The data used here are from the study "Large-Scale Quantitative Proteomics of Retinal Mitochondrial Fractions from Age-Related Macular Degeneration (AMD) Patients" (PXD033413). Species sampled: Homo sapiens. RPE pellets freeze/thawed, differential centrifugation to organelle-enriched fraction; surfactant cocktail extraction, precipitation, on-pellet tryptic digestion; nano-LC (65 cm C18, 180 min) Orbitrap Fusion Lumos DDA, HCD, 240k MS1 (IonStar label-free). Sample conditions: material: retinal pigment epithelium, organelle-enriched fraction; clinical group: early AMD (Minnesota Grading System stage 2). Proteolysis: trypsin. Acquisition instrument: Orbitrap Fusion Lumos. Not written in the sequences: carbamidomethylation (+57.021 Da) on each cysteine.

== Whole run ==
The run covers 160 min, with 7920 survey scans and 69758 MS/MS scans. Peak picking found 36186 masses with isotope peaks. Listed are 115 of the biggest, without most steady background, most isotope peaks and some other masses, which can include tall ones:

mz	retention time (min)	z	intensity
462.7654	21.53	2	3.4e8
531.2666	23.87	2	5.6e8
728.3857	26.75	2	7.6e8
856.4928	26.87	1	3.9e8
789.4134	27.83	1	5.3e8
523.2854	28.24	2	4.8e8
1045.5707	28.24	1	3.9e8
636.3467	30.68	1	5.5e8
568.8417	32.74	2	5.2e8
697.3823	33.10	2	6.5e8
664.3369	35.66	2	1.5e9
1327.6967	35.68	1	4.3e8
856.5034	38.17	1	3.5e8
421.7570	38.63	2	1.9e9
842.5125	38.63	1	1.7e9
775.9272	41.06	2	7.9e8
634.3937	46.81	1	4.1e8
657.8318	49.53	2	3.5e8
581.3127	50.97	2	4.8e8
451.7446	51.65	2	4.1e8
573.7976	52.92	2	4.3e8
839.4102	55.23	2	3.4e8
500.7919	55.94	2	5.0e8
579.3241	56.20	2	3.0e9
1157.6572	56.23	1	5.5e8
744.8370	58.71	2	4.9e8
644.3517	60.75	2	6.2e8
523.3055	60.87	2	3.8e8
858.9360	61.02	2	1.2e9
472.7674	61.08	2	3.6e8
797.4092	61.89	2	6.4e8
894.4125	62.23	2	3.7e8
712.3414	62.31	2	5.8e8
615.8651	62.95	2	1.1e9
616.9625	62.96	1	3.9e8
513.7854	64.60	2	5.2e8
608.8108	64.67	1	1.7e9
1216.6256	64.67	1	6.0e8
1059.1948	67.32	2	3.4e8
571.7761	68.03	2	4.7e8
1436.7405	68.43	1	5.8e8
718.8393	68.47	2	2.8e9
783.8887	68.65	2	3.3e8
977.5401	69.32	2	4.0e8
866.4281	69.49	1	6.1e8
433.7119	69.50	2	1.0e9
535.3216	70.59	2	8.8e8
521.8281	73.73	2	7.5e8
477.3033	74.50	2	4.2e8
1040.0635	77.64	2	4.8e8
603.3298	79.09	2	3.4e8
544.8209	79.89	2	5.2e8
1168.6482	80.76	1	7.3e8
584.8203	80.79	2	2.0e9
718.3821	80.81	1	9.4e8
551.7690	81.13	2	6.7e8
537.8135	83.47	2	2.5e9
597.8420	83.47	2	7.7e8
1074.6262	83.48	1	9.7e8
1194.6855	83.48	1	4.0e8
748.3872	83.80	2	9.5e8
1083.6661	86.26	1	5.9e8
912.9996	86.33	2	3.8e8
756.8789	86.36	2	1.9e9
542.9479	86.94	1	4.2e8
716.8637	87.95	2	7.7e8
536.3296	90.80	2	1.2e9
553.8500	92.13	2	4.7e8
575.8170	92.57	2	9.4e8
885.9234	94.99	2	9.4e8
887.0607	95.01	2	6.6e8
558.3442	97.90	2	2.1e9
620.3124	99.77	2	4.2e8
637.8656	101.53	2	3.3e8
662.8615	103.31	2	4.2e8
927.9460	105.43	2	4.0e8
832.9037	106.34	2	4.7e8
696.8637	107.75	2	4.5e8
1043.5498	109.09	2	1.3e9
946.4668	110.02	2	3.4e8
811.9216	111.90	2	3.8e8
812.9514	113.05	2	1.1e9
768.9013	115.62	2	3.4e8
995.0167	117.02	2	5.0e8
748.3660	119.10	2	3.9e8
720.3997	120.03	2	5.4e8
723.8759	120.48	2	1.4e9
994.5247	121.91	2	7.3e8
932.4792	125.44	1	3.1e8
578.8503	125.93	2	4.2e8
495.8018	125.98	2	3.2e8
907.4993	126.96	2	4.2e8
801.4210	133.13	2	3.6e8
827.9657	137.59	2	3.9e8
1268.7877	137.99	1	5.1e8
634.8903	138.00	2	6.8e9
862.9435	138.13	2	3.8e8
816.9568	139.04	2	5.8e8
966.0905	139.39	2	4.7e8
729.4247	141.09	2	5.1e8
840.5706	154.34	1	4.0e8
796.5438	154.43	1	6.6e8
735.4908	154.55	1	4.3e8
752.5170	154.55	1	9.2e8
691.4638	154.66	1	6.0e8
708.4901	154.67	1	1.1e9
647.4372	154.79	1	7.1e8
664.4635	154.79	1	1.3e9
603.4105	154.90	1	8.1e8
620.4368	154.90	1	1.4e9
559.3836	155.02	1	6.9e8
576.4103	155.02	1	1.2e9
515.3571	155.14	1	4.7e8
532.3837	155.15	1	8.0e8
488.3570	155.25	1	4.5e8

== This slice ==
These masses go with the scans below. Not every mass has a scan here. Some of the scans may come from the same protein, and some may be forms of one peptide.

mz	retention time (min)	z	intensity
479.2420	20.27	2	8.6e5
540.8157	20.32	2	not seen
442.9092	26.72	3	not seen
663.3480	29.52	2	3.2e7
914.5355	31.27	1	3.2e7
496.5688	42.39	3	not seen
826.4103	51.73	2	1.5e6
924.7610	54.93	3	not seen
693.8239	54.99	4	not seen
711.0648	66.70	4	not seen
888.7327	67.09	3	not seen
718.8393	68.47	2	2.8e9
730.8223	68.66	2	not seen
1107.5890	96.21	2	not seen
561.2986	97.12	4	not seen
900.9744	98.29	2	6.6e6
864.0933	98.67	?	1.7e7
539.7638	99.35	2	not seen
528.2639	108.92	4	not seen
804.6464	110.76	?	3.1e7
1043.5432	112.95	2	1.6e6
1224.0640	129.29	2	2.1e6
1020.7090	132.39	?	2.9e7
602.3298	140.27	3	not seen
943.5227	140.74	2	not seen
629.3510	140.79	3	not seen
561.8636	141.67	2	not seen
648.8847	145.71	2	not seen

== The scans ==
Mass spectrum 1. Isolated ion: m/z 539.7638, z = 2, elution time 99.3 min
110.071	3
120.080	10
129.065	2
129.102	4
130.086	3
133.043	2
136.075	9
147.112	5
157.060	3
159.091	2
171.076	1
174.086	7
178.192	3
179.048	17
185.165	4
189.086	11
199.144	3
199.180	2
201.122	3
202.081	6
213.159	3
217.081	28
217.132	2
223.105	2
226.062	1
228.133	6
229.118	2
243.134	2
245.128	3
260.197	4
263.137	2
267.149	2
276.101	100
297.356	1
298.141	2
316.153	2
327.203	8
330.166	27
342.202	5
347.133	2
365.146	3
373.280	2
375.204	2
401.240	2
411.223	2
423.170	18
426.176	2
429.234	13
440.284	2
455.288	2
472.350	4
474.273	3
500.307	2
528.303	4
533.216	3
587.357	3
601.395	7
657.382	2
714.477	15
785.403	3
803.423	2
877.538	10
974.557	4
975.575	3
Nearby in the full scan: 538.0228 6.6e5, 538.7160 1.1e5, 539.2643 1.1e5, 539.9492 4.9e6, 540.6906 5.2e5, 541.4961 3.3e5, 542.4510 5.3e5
Assignments: [(179.048, "y1+"), (276.101, "y2+"), (423.170, "y3+"), (217.081, "b2+"), (330.166, "b3+"), (429.234, "b4+"), (528.303, "b5+"), (803.423, "b7+"), (533.216, "y4-H2O+"), (411.223, "b4-H2O+"), (189.086, "a2+"), (401.240, "a4+"), (500.307, "a5+"), (185.165, "int(IV-CO)"), (199.144, "int(VV)"), (213.159, "int(IV)"), (217.132, "int(FP-CO)"), (228.133, "int(VQ)"), (243.134, "int(EI)"), (245.128, "int(FP)"), (327.203, "int(VVQ)"), (342.202, "int(EIV)"), (375.204, "int(VQF)"), (440.284, "int(IVVQ)"), (474.273, "int(VVQF)"), (120.080, "imm(F)"), (133.043, "imm(C(cam))")]
Top candidate: SEIVVQFPC [99%]
Protein: Retinoid isomerohydrolase (RPE65, Q16518)

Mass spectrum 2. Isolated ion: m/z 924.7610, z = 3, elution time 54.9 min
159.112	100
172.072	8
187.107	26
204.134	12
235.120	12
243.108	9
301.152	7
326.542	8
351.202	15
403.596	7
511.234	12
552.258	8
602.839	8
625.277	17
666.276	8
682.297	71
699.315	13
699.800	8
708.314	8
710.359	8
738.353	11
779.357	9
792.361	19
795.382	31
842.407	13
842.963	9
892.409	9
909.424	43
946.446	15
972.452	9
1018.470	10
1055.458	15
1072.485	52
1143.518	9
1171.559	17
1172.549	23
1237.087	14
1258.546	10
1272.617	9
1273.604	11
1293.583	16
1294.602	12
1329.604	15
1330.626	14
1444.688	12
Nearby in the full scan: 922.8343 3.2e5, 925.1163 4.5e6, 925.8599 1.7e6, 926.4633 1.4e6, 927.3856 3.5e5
Assignments: [(204.134, "y2+"), (351.202, "y3+"), (511.234, "y4+"), (625.277, "y5+"), (682.297, "y6+"), (795.382, "y7+"), (909.424, "y8+"), (1072.485, "y9+"), (1171.559, "y10+"), (1272.617, "y11+"), (1329.604, "y12+"), (1172.549, "y21++"), (1293.583, "y24++"), (187.107, "b2+"), (301.152, "b3+"), (738.353, "b8+"), (972.452, "b10+"), (892.409, "y8-NH3+"), (1055.458, "y9-NH3+"), (792.361, "b16-H2O++"), (159.112, "a2+"), (710.359, "a8+"), (172.072, "int(NG)"), (235.120, "int(HP)"), (243.108, "int(NGA)")]
Top candidate: SVNGATAHPHIENDGTVYNIGNCFGK [99%]
Protein: Retinoid isomerohydrolase (RPE65, Q16518)

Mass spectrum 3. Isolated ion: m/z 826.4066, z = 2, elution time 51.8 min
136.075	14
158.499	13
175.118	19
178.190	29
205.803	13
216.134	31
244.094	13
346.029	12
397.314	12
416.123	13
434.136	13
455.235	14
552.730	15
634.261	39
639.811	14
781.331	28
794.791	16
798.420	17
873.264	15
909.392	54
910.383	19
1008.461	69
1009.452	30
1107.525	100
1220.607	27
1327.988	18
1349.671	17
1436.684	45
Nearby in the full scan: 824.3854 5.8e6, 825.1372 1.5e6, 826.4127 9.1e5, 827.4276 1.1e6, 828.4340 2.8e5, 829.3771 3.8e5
Assignments: [(175.118, "y1+"), (634.261, "y5+"), (781.331, "y6+"), (909.392, "y7+"), (1008.461, "y8+"), (1107.525, "y9+"), (1220.607, "y10+"), (1436.684, "y12+"), (216.134, "b2+")]
Top candidate: SKSEIVVQFPCSDR [99%]
Protein: Retinoid isomerohydrolase (RPE65, Q16518)

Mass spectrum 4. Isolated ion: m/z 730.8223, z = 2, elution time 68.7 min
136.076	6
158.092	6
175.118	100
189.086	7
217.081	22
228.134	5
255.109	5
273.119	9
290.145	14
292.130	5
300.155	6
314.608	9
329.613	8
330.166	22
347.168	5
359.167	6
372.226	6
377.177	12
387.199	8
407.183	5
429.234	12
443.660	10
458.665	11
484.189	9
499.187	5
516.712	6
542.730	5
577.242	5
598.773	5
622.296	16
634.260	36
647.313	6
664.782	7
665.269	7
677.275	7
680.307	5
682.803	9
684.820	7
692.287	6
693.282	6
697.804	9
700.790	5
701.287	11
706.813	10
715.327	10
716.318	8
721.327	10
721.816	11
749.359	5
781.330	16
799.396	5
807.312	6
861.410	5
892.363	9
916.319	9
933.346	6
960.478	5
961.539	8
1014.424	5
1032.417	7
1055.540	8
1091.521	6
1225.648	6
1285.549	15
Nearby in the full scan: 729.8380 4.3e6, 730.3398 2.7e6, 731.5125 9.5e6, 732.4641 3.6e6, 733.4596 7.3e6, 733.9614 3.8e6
Assignments: no assignments
Top candidate: none found

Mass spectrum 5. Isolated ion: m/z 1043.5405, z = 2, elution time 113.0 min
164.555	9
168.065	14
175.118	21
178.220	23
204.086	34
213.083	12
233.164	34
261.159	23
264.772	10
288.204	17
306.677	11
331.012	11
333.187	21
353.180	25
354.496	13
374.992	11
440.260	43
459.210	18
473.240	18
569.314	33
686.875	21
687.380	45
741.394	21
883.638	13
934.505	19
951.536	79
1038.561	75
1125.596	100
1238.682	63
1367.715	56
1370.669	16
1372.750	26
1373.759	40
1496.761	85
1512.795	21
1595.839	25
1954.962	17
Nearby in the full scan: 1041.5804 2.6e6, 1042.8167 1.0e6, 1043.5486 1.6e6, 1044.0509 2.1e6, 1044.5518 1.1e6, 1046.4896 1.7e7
Assignments: [(175.118, "y1+"), (333.187, "y3+"), (569.314, "y5+"), (741.394, "y7+"), (951.536, "y9+"), (1038.561, "y10+"), (1125.596, "y11+"), (1238.682, "y12+"), (1367.715, "y13+"), (1496.761, "y14+"), (1595.839, "y15+"), (261.159, "b2+"), (934.505, "y9-NH3+"), (1954.962, "y18-H2O+"), (473.240, "b4-H2O+"), (233.164, "a2+"), (459.210, "int(ETVE)")]
Top candidate: LFETVEELSSPLTAHVTGR [99%]
Protein: Retinoid isomerohydrolase (RPE65, Q16518)

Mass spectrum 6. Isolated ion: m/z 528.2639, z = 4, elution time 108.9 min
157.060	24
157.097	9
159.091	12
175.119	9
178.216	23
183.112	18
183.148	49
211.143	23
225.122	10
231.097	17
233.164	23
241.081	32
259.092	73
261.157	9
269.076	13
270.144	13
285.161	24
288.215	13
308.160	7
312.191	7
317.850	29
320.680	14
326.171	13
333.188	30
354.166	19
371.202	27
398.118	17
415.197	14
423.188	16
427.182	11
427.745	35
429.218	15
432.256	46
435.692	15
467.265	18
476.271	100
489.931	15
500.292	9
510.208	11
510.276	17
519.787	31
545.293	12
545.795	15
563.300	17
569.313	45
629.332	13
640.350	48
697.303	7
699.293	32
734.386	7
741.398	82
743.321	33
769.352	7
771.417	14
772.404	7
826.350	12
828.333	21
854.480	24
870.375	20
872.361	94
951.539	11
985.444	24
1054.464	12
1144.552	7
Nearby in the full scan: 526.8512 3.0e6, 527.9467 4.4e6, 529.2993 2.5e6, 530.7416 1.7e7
Relative to scan 5, this peptide measures about 23.96 Da heavier. Shared peaks include that scan's b2+, y1+, y3+, y5+, y7+ and y9+.
Assignments: [(175.119, "y1+"), (333.188, "y3+"), (432.256, "y4+"), (569.313, "y5+"), (285.161, "y5++"), (640.350, "y6+"), (320.680, "y6++"), (741.398, "y7+"), (371.202, "y7++"), (854.480, "y8+"), (427.745, "y8++"), (951.539, "y9+"), (476.271, "y9++"), (317.850, "y9+++"), (519.787, "y10++"), (563.300, "y11++"), (261.157, "b2+"), (743.321, "b6+"), (872.361, "b7+"), (985.444, "b8+"), (467.265, "y9-H2O++"), (1054.464, "b9-H2O+"), (233.164, "a2+"), (183.148, "int(PL-CO)"), (211.143, "int(PL)"), (231.097, "int(EE-CO)"), (241.081, "int(EE-H2O)"), (259.092, "int(EE)"), (312.191, "int(PLT)")]
Top candidate: LFETVEELSSPLTAHVTGR, carrying an aluminium ion in place of three protons (+23.958 Da) at an undetermined site [90%]
Protein: Retinoid isomerohydrolase (RPE65, Q16518)

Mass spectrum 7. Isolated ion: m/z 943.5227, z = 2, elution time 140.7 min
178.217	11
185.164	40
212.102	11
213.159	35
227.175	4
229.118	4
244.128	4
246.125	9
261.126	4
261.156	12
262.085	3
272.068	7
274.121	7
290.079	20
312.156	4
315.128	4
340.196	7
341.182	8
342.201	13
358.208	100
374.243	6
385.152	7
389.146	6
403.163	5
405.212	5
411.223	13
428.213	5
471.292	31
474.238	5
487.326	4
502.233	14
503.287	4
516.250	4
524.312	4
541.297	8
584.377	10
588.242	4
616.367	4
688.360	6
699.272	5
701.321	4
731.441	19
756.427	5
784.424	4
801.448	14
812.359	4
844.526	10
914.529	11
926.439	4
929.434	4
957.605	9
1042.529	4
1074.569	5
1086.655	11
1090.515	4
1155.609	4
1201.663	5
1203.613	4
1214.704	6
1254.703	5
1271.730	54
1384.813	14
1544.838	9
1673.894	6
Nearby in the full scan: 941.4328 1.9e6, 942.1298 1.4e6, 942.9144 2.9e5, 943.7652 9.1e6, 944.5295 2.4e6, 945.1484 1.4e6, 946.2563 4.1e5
Assignments: [(261.156, "y2+"), (358.208, "y3+"), (471.292, "y4+"), (584.377, "y5+"), (731.441, "y6+"), (844.526, "y7+"), (957.605, "y8+"), (1086.655, "y9+"), (1214.704, "y10+"), (1271.730, "y11+"), (1384.813, "y12+"), (1544.838, "y13+"), (1673.894, "y14+"), (213.159, "b2+"), (342.201, "b3+"), (502.233, "b4+"), (929.434, "b8+"), (1042.529, "b9+"), (1155.609, "b10+"), (244.128, "y2-NH3+"), (340.196, "y3-H2O+"), (341.182, "y3-NH3+"), (1254.703, "y11-NH3+"), (185.164, "a2+"), (474.238, "a4+"), (212.102, "int(PN)"), (227.175, "int(LI)"), (229.118, "int(VE)"), (246.125, "int(CI-CO)"), (262.085, "int(EC-CO)"), (272.068, "int(EC-H2O)"), (274.121, "int(CI)"), (290.079, "int(EC)"), (315.128, "int(GQE)"), (374.243, "int(LIF)"), (385.152, "int(ECI-H2O)"), (389.146, "int(VEC)"), (403.163, "int(ECI)"), (428.213, "int(IGQE)"), (487.326, "int(LIFL)"), (503.287, "int(ELIF)")]
Top candidate: LVECIGQELIFLLPNK [99%]
Protein: Retinal-specific phospholipid-transporting ATPase ABCA4 (ABCA4, P78363)

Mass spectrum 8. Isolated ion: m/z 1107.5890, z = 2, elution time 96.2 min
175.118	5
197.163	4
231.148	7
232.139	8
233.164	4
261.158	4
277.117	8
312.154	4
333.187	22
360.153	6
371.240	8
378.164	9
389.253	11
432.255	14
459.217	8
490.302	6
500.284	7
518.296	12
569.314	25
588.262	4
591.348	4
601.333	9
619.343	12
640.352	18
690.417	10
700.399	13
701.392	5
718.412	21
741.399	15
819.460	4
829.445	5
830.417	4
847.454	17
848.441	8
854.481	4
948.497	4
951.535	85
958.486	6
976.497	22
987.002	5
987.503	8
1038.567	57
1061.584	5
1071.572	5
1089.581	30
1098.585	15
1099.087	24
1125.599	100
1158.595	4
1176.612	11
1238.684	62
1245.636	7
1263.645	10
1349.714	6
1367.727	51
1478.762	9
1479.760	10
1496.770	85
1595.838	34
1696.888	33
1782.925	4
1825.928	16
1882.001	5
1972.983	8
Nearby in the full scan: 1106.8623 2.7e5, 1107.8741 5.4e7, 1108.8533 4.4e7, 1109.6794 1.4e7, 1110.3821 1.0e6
Against scan 5, this peptide measures about 128.10 Da heavier. Recurring here: scan 5's y7+, y9+, y10+, y11+, y12+, y13+, y14+ and y15+. Moved by the same mass: scan 5's b2+ to 389.253 (b3+ here).
Assignments: [(175.118, "y1+"), (232.139, "y2+"), (333.187, "y3+"), (432.255, "y4+"), (569.314, "y5+"), (640.352, "y6+"), (741.399, "y7+"), (854.481, "y8+"), (951.535, "y9+"), (1038.567, "y10+"), (1125.599, "y11+"), (1238.684, "y12+"), (1367.727, "y13+"), (1496.770, "y14+"), (1595.838, "y15+"), (1696.888, "y16+"), (1825.928, "y17+"), (1972.983, "y18+"), (987.002, "y18++"), (389.253, "b3+"), (518.296, "b4+"), (619.343, "b5+"), (718.412, "b6+"), (847.454, "b7+"), (976.497, "b8+"), (1089.581, "b9+"), (1176.612, "b10+"), (1263.645, "b11+"), (1782.925, "b16+"), (1882.001, "b17+"), (1349.714, "y13-H2O+"), (1478.762, "y14-H2O+"), (371.240, "b3-H2O+"), (500.284, "b4-H2O+"), (601.333, "b5-H2O+"), (700.399, "b6-H2O+"), (701.392, "b6-NH3+"), (829.445, "b7-H2O+"), (958.486, "b8-H2O+"), (1071.572, "b9-H2O+"), (1158.595, "b10-H2O+"), (1245.636, "b11-H2O+"), (490.302, "a4+"), (591.348, "a5+"), (690.417, "a6+"), (819.460, "a7+"), (948.497, "a8+"), (1061.584, "a9+"), (1098.585, "p-H2O++"), (1099.087, "p-NH3++"), (233.164, "int(LF-CO)"), (261.158, "int(LF)"), (277.117, "int(FE)"), (360.153, "int(FET-H2O)"), (378.164, "int(FET)"), (987.503, "y18++ isotope"), (1479.760, "y14-H2O+ isotope")]
Top candidate: KLFETVEELSSPLTAHVTGR [99%]
Protein: Retinoid isomerohydrolase (RPE65, Q16518)

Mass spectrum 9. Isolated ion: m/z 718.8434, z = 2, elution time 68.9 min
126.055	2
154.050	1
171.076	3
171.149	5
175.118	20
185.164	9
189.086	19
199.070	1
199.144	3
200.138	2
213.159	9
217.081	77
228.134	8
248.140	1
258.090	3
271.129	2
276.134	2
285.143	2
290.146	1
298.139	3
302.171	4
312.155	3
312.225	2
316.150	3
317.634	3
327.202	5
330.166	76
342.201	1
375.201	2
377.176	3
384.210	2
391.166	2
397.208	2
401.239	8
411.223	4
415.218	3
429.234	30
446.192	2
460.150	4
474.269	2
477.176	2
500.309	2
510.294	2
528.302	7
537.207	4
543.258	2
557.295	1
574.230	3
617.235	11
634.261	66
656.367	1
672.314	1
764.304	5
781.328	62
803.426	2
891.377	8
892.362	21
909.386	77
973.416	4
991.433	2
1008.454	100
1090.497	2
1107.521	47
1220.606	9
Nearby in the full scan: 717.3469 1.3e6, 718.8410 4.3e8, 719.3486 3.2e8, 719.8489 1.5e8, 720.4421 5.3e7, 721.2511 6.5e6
Compared with scan 3, this peptide measures about 215.13 Da lighter. The peaks in common include that scan's y1+, y5+, y6+, y7+, y8+, y9+ and y10+.
Assignments: [(175.118, "y1+"), (290.146, "y2+"), (377.176, "y3+"), (537.207, "y4+"), (634.261, "y5+"), (781.328, "y6+"), (391.166, "y6++"), (909.386, "y7+"), (1008.454, "y8+"), (1107.521, "y9+"), (1220.606, "y10+"), (217.081, "b2+"), (330.166, "b3+"), (429.234, "b4+"), (528.302, "b5+"), (803.426, "b7+"), (617.235, "y5-NH3+"), (764.304, "y6-NH3+"), (891.377, "y7-H2O+"), (892.362, "y7-NH3+"), (446.192, "y7-H2O++"), (991.433, "y8-NH3+"), (1090.497, "y9-NH3+"), (199.070, "b2-H2O+"), (312.155, "b3-H2O+"), (411.223, "b4-H2O+"), (510.294, "b5-H2O+"), (189.086, "a2+"), (302.171, "a3+"), (401.239, "a4+"), (500.309, "a5+"), (171.149, "int(VV-CO)"), (185.164, "int(IV-CO)"), (199.144, "int(VV)"), (200.138, "int(VQ-CO)"), (213.159, "int(IV)"), (228.134, "int(VQ)"), (248.140, "int(QF-CO)"), (258.090, "int(PC)"), (276.134, "int(QF)"), (312.225, "int(IVV)"), (327.202, "int(VVQ)"), (342.201, "int(EIV)"), (375.201, "int(VQF)"), (460.150, "int(PCSD)"), (474.269, "int(VVQF)")]
Top candidate: SEIVVQFPCSDR [99%]
Protein: Retinoid isomerohydrolase (RPE65, Q16518)

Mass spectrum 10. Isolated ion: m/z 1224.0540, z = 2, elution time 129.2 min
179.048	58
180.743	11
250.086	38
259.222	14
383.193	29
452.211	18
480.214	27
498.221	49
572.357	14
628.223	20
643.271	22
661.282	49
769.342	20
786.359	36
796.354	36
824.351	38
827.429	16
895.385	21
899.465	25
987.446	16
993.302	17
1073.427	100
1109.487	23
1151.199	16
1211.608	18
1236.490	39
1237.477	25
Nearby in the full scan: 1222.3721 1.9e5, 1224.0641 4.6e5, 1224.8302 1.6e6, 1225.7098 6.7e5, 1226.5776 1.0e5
Assignments: [(179.048, "y1+"), (250.086, "y2+"), (1073.427, "y9+"), (1236.490, "y10+"), (786.359, "b8+"), (769.342, "b8-NH3+"), (383.193, "int(PVGE)"), (498.221, "int(PVGED)"), (661.282, "int(PVGEDY)")]
Top candidate: GVEVTDNALVNVYPVGEDYYAC [60%] / anything else [40%]
Protein: Retinoid isomerohydrolase (RPE65, Q16518), if the peptide is right

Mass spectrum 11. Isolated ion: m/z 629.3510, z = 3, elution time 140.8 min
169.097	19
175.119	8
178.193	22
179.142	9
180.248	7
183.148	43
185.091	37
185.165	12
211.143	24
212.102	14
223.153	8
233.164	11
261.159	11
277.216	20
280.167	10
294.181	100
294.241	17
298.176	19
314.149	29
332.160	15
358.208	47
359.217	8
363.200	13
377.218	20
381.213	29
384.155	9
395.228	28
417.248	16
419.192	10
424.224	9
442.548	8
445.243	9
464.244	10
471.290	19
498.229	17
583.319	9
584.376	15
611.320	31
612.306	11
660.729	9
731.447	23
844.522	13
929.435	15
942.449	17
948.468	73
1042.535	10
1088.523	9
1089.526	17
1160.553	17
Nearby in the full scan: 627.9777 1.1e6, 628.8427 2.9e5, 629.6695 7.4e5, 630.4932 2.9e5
The same neutral mass as scan 7, in a different charge state and at about the same time. The peaks in common include scan 7's b8+, b9+, y2+, y3+, y4+, y5+, y6+ and y7+.
Assignments: [(261.159, "y2+"), (358.208, "y3+"), (471.290, "y4+"), (584.376, "y5+"), (731.447, "y6+"), (844.522, "y7+"), (929.435, "b8+"), (1042.535, "b9+"), (185.165, "a2+")]
Top candidate: LVECIGQELIFLLPNK [90%]
Protein: Retinal-specific phospholipid-transporting ATPase ABCA4 (ABCA4, P78363)

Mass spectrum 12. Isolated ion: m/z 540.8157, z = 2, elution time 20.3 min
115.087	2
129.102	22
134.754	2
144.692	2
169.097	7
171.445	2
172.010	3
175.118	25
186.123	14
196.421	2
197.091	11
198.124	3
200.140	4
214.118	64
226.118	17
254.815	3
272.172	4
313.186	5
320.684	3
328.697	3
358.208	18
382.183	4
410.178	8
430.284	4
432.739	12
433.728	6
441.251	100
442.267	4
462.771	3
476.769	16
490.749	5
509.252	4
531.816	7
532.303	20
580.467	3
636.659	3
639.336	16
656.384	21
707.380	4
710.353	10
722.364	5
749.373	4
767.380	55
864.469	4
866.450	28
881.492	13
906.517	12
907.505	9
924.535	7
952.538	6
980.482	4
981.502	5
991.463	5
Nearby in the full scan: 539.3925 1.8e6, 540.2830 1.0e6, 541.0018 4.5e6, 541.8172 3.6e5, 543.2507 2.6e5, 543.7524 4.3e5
Assignments: [(175.118, "y1+"), (430.284, "y3+"), (656.384, "y5+"), (328.697, "y5++"), (881.492, "y7+"), (441.251, "y7++"), (952.538, "y8+"), (476.769, "y8++"), (200.140, "b2+"), (906.517, "b8+"), (864.469, "y7-NH3+"), (432.739, "y7-NH3++"), (531.816, "p-H2O++"), (532.303, "p-NH3++"), (707.380, "int(PQPEVR)")]
Top candidate: KAPQPEVRR [98%]
Protein: Retinoid isomerohydrolase (RPE65, Q16518)
Likely interfering peptide: VNVGAGSHPNK, charge 2, m/z 540.28; its peaks: b2+ 214.118, b3+ 313.186, y3+ 358.208, y7+ 710.353, y8+ 767.380, y9+ 866.450

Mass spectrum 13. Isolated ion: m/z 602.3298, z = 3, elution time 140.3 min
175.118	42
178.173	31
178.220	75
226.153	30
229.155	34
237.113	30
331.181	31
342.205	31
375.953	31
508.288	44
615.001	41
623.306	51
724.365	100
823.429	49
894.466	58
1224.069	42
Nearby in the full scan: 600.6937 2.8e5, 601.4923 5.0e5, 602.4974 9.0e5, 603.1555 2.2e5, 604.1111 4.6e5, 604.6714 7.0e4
Assignments: [(175.118, "y1+"), (508.288, "y4+"), (623.306, "y5+"), (724.365, "y6+"), (823.429, "y7+"), (894.466, "y8+")]
Top candidate: GLIDLALSQAVTDVYAR [90%]
Protein: Retinal-specific phospholipid-transporting ATPase ABCA4 (ABCA4, P78363)

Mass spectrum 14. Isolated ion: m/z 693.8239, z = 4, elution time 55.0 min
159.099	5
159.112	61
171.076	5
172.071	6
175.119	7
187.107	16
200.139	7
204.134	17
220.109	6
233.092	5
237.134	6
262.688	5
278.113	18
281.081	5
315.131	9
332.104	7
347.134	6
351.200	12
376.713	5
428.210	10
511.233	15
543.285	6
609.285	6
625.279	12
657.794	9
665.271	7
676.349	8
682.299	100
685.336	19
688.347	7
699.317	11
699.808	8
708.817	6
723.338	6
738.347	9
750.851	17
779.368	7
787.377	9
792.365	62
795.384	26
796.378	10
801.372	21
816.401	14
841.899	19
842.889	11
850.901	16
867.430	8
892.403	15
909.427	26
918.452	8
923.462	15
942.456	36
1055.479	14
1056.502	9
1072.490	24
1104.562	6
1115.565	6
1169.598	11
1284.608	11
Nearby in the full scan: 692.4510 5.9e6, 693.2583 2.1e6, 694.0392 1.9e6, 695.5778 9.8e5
The same neutral mass as scan 2, at another charge and at about the same time. The peaks in common include that scan's y2+, y3+, y4+, y5+, y6+, y7+, y8+ and y9+.
Assignments: [(204.134, "y2+"), (351.200, "y3+"), (511.233, "y4+"), (625.279, "y5+"), (682.299, "y6+"), (795.384, "y7+"), (909.427, "y8+"), (1072.490, "y9+"), (187.107, "b2+"), (738.347, "b8+"), (543.285, "b11++"), (750.851, "b15++"), (801.372, "b16++"), (850.901, "b17++"), (665.271, "y6-NH3+"), (892.403, "y8-NH3+"), (1055.479, "y9-NH3+"), (1284.608, "y24-H2O++"), (792.365, "b16-H2O++"), (841.899, "b17-H2O++"), (159.112, "a2+"), (172.071, "int(NG)"), (278.113, "int(YN)"), (332.104, "int(GNC)")]
Top candidate: SVNGATAHPHIENDGTVYNIGNCFGK [99%]
Protein: Retinoid isomerohydrolase (RPE65, Q16518)

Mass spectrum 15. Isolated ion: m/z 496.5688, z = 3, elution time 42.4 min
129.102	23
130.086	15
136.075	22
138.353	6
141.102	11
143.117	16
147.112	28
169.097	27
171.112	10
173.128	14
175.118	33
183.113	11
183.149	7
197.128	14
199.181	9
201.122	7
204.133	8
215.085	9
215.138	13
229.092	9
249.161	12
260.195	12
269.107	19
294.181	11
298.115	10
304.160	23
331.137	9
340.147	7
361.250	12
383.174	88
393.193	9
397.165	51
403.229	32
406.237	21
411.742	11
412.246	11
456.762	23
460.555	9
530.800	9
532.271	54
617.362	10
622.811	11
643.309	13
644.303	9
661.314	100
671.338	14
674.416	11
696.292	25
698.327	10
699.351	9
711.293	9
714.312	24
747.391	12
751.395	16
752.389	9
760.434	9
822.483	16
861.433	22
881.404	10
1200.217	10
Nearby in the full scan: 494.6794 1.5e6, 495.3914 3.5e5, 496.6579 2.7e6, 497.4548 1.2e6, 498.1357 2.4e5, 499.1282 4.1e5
Assignments: [(175.118, "y1+"), (304.160, "y2+"), (403.229, "y3+"), (532.271, "y4+"), (661.314, "y5+"), (861.433, "y7+"), (269.107, "b2+"), (397.165, "b3+"), (714.312, "b6+"), (643.309, "y5-H2O+"), (696.292, "b6-H2O+")]
Top candidate: MHQVMSIEEVER [99%]
Protein: Charged multivesicular body protein 6 (CHMP6, Q96FZ7)

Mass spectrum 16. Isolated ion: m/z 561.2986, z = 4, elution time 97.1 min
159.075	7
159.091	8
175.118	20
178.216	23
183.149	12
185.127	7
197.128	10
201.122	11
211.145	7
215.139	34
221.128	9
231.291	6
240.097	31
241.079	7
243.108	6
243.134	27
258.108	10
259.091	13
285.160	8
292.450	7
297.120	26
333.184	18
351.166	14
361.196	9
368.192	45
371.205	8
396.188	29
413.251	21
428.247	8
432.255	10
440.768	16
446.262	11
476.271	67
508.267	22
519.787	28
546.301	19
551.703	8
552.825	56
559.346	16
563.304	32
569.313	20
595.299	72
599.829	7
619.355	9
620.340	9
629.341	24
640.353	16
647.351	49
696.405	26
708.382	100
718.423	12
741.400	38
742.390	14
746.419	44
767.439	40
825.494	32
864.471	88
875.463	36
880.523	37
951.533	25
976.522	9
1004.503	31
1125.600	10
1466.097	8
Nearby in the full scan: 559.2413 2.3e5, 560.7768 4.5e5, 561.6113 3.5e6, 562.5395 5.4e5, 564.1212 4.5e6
Relative to scan 8, this peptide measures about 28.00 Da heavier. Recurring here: that scan's y1+, y3+, y4+, y5+, y6+, y7+, y9+ and y11+. Moved by the same mass: that scan's b4+ to 546.301, b5+ to 647.351, b6+ to 746.419, b7+ to 875.463, b8+ to 1004.503.
Assignments: [(175.118, "y1+"), (333.184, "y3+"), (432.255, "y4+"), (569.313, "y5+"), (285.160, "y5++"), (640.353, "y6+"), (741.400, "y7+"), (371.205, "y7++"), (951.533, "y9+"), (476.271, "y9++"), (519.787, "y10++"), (1125.600, "y11+"), (563.304, "y11++"), (546.301, "b4+"), (647.351, "b5+"), (746.419, "b6+"), (875.463, "b7+"), (1004.503, "b8+"), (629.341, "b5-H2O+"), (742.390, "b13-H2O++"), (619.355, "int(PLTAHV)")]
Top candidate: (+27.99)-KLFETVEELSSPLTAHVTGR [60%] / KLFET(+27.99)VEELSSPLTAHVTGR [20%] / anything else [20%]
Protein: Retinoid isomerohydrolase (RPE65, Q16518), if the peptide is right

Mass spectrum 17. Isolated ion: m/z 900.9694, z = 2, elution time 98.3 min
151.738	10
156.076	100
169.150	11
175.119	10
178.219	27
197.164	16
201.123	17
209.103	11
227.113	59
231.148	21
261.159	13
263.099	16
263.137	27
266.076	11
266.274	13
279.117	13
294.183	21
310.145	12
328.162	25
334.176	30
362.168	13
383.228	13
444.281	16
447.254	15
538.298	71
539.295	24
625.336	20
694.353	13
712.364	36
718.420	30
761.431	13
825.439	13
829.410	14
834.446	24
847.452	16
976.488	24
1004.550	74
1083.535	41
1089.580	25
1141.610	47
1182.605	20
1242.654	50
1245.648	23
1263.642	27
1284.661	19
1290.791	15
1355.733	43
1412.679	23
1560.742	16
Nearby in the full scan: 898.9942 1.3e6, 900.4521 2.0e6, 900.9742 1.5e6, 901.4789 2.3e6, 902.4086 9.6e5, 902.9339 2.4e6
Relative to scan 8, the neutral mass is about 413.24 Da lighter. Shared peaks include that scan's b6+, b7+, b8+, b9+ and b11+. Shifted by that mass: that scan's y5+ to 156.076 (y1+ here), y6+ to 227.113 (y2+ here), y7+ to 328.162 (y3+ here), y9+ to 538.298 (y5+ here), y10+ to 625.336 (y6+ here).
Assignments: [(156.076, "y1+"), (227.113, "y2+"), (328.162, "y3+"), (538.298, "y5+"), (625.336, "y6+"), (712.364, "y7+"), (825.439, "y8+"), (1083.535, "y10+"), (1182.605, "y11+"), (1412.679, "y13+"), (718.420, "b6+"), (847.452, "b7+"), (976.488, "b8+"), (1089.580, "b9+"), (1263.642, "b11+"), (209.103, "y2-H2O+"), (694.353, "y7-H2O+"), (1245.648, "b11-H2O+"), (201.123, "int(TV)"), (261.159, "int(LF)"), (383.228, "int(PLTA)")]
Top candidate: KLFETVEELSSPLTAH [99%]
Protein: Retinoid isomerohydrolase (RPE65, Q16518)

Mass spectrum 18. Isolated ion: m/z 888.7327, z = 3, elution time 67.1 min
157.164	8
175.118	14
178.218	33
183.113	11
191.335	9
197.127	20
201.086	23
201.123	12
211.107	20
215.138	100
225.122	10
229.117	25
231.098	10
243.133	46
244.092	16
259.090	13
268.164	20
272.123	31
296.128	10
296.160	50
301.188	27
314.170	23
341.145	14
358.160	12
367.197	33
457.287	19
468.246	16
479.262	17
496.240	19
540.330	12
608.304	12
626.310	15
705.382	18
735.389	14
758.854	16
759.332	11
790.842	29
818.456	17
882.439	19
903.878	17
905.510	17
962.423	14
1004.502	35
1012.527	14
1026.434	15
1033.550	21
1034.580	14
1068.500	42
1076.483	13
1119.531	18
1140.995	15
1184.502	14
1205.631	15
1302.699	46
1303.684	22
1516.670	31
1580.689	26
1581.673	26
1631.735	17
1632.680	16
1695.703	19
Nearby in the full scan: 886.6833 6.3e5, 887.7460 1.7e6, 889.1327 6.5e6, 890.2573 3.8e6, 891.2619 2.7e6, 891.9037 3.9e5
Assignments: [(301.188, "y3+"), (457.287, "y4+"), (735.389, "y6+"), (882.439, "y7+"), (1068.500, "y9+"), (1580.689, "y14+"), (790.842, "y14++"), (1695.703, "y15+"), (1026.434, "y18++"), (243.133, "b2+"), (314.170, "b3+"), (1004.502, "y9-CH4SO+"), (903.878, "y16-NH3++"), (225.122, "b2-H2O+"), (296.160, "b3-H2O+"), (367.197, "b4-H2O+"), (496.240, "b5-H2O+"), (215.138, "a2+"), (272.123, "int(AAE)"), (341.145, "int(PNE)"), (358.160, "int(EVE)")]
Top candidate: ELAAEVEVQDGPNEDGEM(+15.99)FMRPGK [80%] / ELAAEVEVQDGPNEDGEMFM(+15.99)RPGK [10%]
Protein: Cytochrome c1, heme protein, mitochondrial (CYC1, P08574)

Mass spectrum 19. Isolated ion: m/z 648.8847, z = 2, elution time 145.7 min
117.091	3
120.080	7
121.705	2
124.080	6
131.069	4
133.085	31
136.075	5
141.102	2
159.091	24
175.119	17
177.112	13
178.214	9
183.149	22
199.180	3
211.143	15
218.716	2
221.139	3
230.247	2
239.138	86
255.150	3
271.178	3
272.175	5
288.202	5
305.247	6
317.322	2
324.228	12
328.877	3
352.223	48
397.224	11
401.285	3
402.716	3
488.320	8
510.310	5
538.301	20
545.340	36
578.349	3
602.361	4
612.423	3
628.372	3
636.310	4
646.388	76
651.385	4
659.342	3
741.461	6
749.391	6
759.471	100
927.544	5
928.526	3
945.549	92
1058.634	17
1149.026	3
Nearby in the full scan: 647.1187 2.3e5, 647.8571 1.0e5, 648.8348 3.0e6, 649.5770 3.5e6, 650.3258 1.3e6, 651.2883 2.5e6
Assignments: [(175.119, "y1+"), (288.202, "y2+"), (401.285, "y3+"), (488.320, "y4+"), (545.340, "y5+"), (646.388, "y6+"), (759.471, "y7+"), (945.549, "y8+"), (1058.634, "y9+"), (578.349, "y10++"), (239.138, "b2+"), (352.223, "b3+"), (538.301, "b4+"), (651.385, "b5+"), (271.178, "y2-NH3+"), (628.372, "y6-H2O+"), (741.461, "y7-H2O+"), (927.544, "y8-H2O+"), (928.526, "y8-NH3+"), (211.143, "a2+"), (324.228, "a3+"), (510.310, "a4+"), (397.224, "int(PLW)"), (159.091, "imm(W)")]
Top candidate: (+27.99)-IPLWLTGSLLR [90%]
Protein: Retinoid isomerohydrolase (RPE65, Q16518)

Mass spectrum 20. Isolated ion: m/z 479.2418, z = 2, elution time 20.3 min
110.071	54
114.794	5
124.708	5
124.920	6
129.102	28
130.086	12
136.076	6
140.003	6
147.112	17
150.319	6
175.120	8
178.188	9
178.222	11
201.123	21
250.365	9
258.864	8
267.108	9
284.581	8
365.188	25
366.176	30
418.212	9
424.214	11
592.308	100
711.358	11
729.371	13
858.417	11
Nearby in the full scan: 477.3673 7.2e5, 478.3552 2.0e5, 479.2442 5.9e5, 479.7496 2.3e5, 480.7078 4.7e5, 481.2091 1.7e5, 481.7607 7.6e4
Assignments: [(147.112, "y1+"), (424.214, "y4+"), (592.308, "y6+"), (729.371, "y7+"), (365.188, "y7++"), (858.417, "y8+"), (366.176, "b3+"), (129.102, "y1-H2O+"), (130.086, "y1-NH3+"), (201.123, "a2+"), (267.108, "int(EH)"), (110.071, "imm(H)"), (136.076, "imm(Y)")]
Top candidate: VEHPAGGYK [99%]
Protein: Retinoid isomerohydrolase (RPE65, Q16518)

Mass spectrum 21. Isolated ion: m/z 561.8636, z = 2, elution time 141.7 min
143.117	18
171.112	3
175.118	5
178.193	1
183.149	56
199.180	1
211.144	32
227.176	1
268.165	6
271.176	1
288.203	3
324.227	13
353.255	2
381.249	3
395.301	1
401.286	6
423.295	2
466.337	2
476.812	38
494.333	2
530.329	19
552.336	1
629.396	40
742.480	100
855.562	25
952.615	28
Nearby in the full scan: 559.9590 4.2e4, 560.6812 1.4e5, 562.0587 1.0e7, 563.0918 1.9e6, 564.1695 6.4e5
Assignments: [(175.118, "y1+"), (288.203, "y2+"), (401.286, "y3+"), (530.329, "y4+"), (629.396, "y5+"), (742.480, "y6+"), (855.562, "y7+"), (952.615, "y8+"), (476.812, "y8++"), (171.112, "b2+"), (268.165, "b3+"), (381.249, "b4+"), (494.333, "b5+"), (271.176, "y2-NH3+"), (143.117, "a2+"), (353.255, "a4+"), (466.337, "a5+"), (183.149, "int(LP-CO)"), (199.180, "int(IL-CO)"), (211.144, "int(LP)"), (227.176, "int(IL)"), (324.227, "int(LPI)"), (423.295, "int(PILV)"), (552.336, "int(PILVE)")]
Top candidate: GLPILVELLR [99%]
Protein: Plakophilin-4 (PKP4, Q99569) (or a close relative)

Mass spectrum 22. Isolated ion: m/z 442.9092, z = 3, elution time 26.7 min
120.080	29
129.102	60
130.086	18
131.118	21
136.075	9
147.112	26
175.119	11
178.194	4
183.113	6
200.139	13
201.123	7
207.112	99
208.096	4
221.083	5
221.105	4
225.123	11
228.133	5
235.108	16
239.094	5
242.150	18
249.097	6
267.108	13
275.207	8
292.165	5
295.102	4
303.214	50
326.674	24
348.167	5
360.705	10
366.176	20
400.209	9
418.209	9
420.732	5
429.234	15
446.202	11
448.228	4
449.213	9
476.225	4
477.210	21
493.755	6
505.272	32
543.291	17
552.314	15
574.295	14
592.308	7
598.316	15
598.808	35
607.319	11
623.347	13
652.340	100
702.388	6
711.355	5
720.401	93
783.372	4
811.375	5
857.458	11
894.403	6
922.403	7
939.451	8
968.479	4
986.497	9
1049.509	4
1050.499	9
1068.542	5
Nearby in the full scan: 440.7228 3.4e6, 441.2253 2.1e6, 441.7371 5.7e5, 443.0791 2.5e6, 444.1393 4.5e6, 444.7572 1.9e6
Assignments: [(147.112, "y1+"), (275.207, "y2+"), (552.314, "y5+"), (623.347, "y6+"), (720.401, "y7+"), (360.705, "y7++"), (857.458, "y8+"), (429.234, "y8++"), (986.497, "y9+"), (493.755, "y9++"), (543.291, "y10++"), (242.150, "b2+"), (607.319, "b5+"), (129.102, "y1-H2O+"), (130.086, "y1-NH3+"), (1068.542, "y10-NH3+"), (598.316, "y11-H2O++"), (598.808, "y11-NH3++"), (225.123, "b2-NH3+"), (348.167, "int(VEH-H2O)"), (366.176, "int(VEH)"), (446.202, "int(PAGGY)"), (574.295, "int(PAGGYK)"), (136.075, "imm(Y)")]
Top candidate: IQVEHPAGGYKK [99%]
Protein: Retinoid isomerohydrolase (RPE65, Q16518)

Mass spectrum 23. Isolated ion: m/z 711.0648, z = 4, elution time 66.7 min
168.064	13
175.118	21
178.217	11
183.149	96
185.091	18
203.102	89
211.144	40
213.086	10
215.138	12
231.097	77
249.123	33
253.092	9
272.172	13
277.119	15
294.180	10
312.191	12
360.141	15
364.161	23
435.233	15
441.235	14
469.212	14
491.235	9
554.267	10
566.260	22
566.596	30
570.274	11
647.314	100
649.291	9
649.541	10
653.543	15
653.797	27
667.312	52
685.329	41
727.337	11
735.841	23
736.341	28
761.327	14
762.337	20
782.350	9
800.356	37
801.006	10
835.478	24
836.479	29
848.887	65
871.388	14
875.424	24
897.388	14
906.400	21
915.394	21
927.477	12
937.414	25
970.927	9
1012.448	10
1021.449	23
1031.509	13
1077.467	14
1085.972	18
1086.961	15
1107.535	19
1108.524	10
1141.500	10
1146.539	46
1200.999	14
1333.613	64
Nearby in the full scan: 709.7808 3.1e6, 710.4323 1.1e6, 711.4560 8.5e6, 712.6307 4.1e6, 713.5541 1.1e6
Assignments: [(175.118, "y1+"), (685.329, "y5+"), (937.414, "y7+"), (469.212, "y7++"), (554.267, "y9++"), (1333.613, "y11+"), (667.312, "y11++"), (735.841, "y12++"), (848.887, "y14++"), (566.260, "y14+++"), (906.400, "y15++"), (970.927, "y16++"), (1085.972, "y18++"), (1200.999, "y20++"), (801.006, "y20+++"), (653.543, "y22++++"), (231.097, "b2+"), (441.235, "b4+"), (800.356, "b7+"), (1021.449, "b18++"), (897.388, "y15-H2O++"), (1077.467, "y18-NH3++"), (213.086, "b2-H2O+"), (782.350, "b7-H2O+"), (1012.448, "b9-H2O+"), (203.102, "a2+"), (183.149, "int(PL-CO)"), (211.144, "int(PL)"), (215.138, "int(LT)"), (253.092, "int(HD)"), (294.180, "int(PLT-H2O)"), (312.191, "int(PLT)"), (360.141, "int(TEE)"), (364.161, "int(PEH)"), (570.274, "int(PLTEE)"), (649.291, "int(PEGIHD)"), (566.596, "y14+++ isotope"), (653.797, "y22++++ isotope"), (736.341, "y12++ isotope")]
Top candidate: TEPLTEETEDPEHPEGIHDSFFER [99%]
Protein: Retinal-specific phospholipid-transporting ATPase ABCA4 (ABCA4, P78363)
Likely interfering peptide: FEDGVLDPDYPR, charge 2, m/z 711.83; its peaks: y2+ 272.172, b2+ 277.119, y3+ 435.233, y5+ 647.314, y6+ 762.337, y7+ 875.424, y9+ 1031.509, y10+ 1146.539

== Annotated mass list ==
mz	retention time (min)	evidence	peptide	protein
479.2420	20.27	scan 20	VEHPAGGYK	RPE65
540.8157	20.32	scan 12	KAPQPEVRR	RPE65
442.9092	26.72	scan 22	IQVEHPAGGYKK	RPE65
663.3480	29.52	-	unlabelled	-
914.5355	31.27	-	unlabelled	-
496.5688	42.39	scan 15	MHQVMSIEEVER	CHMP6
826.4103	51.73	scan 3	SKSEIVVQFPCSDR	RPE65
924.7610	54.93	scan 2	SVNGATAHPHIENDGTVYNIGNCFGK	RPE65
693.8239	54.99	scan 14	SVNGATAHPHIENDGTVYNIGNCFGK	RPE65
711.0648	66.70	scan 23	TEPLTEETEDPEHPEGIHDSFFER	ABCA4
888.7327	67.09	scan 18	ELAAEVEVQDGPNEDGEM(+15.99)FMRPGK (site uncertain)	CYC1
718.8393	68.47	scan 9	SEIVVQFPCSDR	RPE65
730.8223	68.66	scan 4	unlabelled	-
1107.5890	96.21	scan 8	KLFETVEELSSPLTAHVTGR	RPE65
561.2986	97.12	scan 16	(+27.99)-KLFETVEELSSPLTAHVTGR (uncertain)	RPE65, if the peptide is right
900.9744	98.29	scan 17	KLFETVEELSSPLTAH	RPE65
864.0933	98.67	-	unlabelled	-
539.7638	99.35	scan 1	SEIVVQFPC	RPE65
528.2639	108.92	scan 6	LFETVEELSSPLTAHVTGR with an aluminium ion in place of three protons (+23.958 Da); the site is not settled	RPE65
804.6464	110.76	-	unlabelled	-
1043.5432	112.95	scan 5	LFETVEELSSPLTAHVTGR	RPE65
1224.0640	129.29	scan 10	GVEVTDNALVNVYPVGEDYYAC (uncertain)	RPE65, if the peptide is right
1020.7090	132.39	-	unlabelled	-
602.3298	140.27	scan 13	GLIDLALSQAVTDVYAR	ABCA4
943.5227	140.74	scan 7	LVECIGQELIFLLPNK	ABCA4
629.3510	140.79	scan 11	LVECIGQELIFLLPNK	ABCA4
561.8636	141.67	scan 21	GLPILVELLR	PKP4 (or a close relative)
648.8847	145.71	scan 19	(+27.99)-IPLWLTGSLLR	RPE65

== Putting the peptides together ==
- Scans 1, 2, 3, 5, 6, 8, 9, 12, 14, 17, 19, 20 and 22: 11 peptides of Retinoid isomerohydrolase (RPE65, Q16518). These scans cover residues 3-44, 173-198, 221-234 and 359-367 of its 533 residues. Scans 10 and 16 may belong here too.
- Scans 7, 11, 13 and 23: 3 peptides of Retinal-specific phospholipid-transporting ATPase ABCA4 (ABCA4, P78363). These scans cover residues 897-920, 1221-1236 and 1844-1860 of its 2273 residues.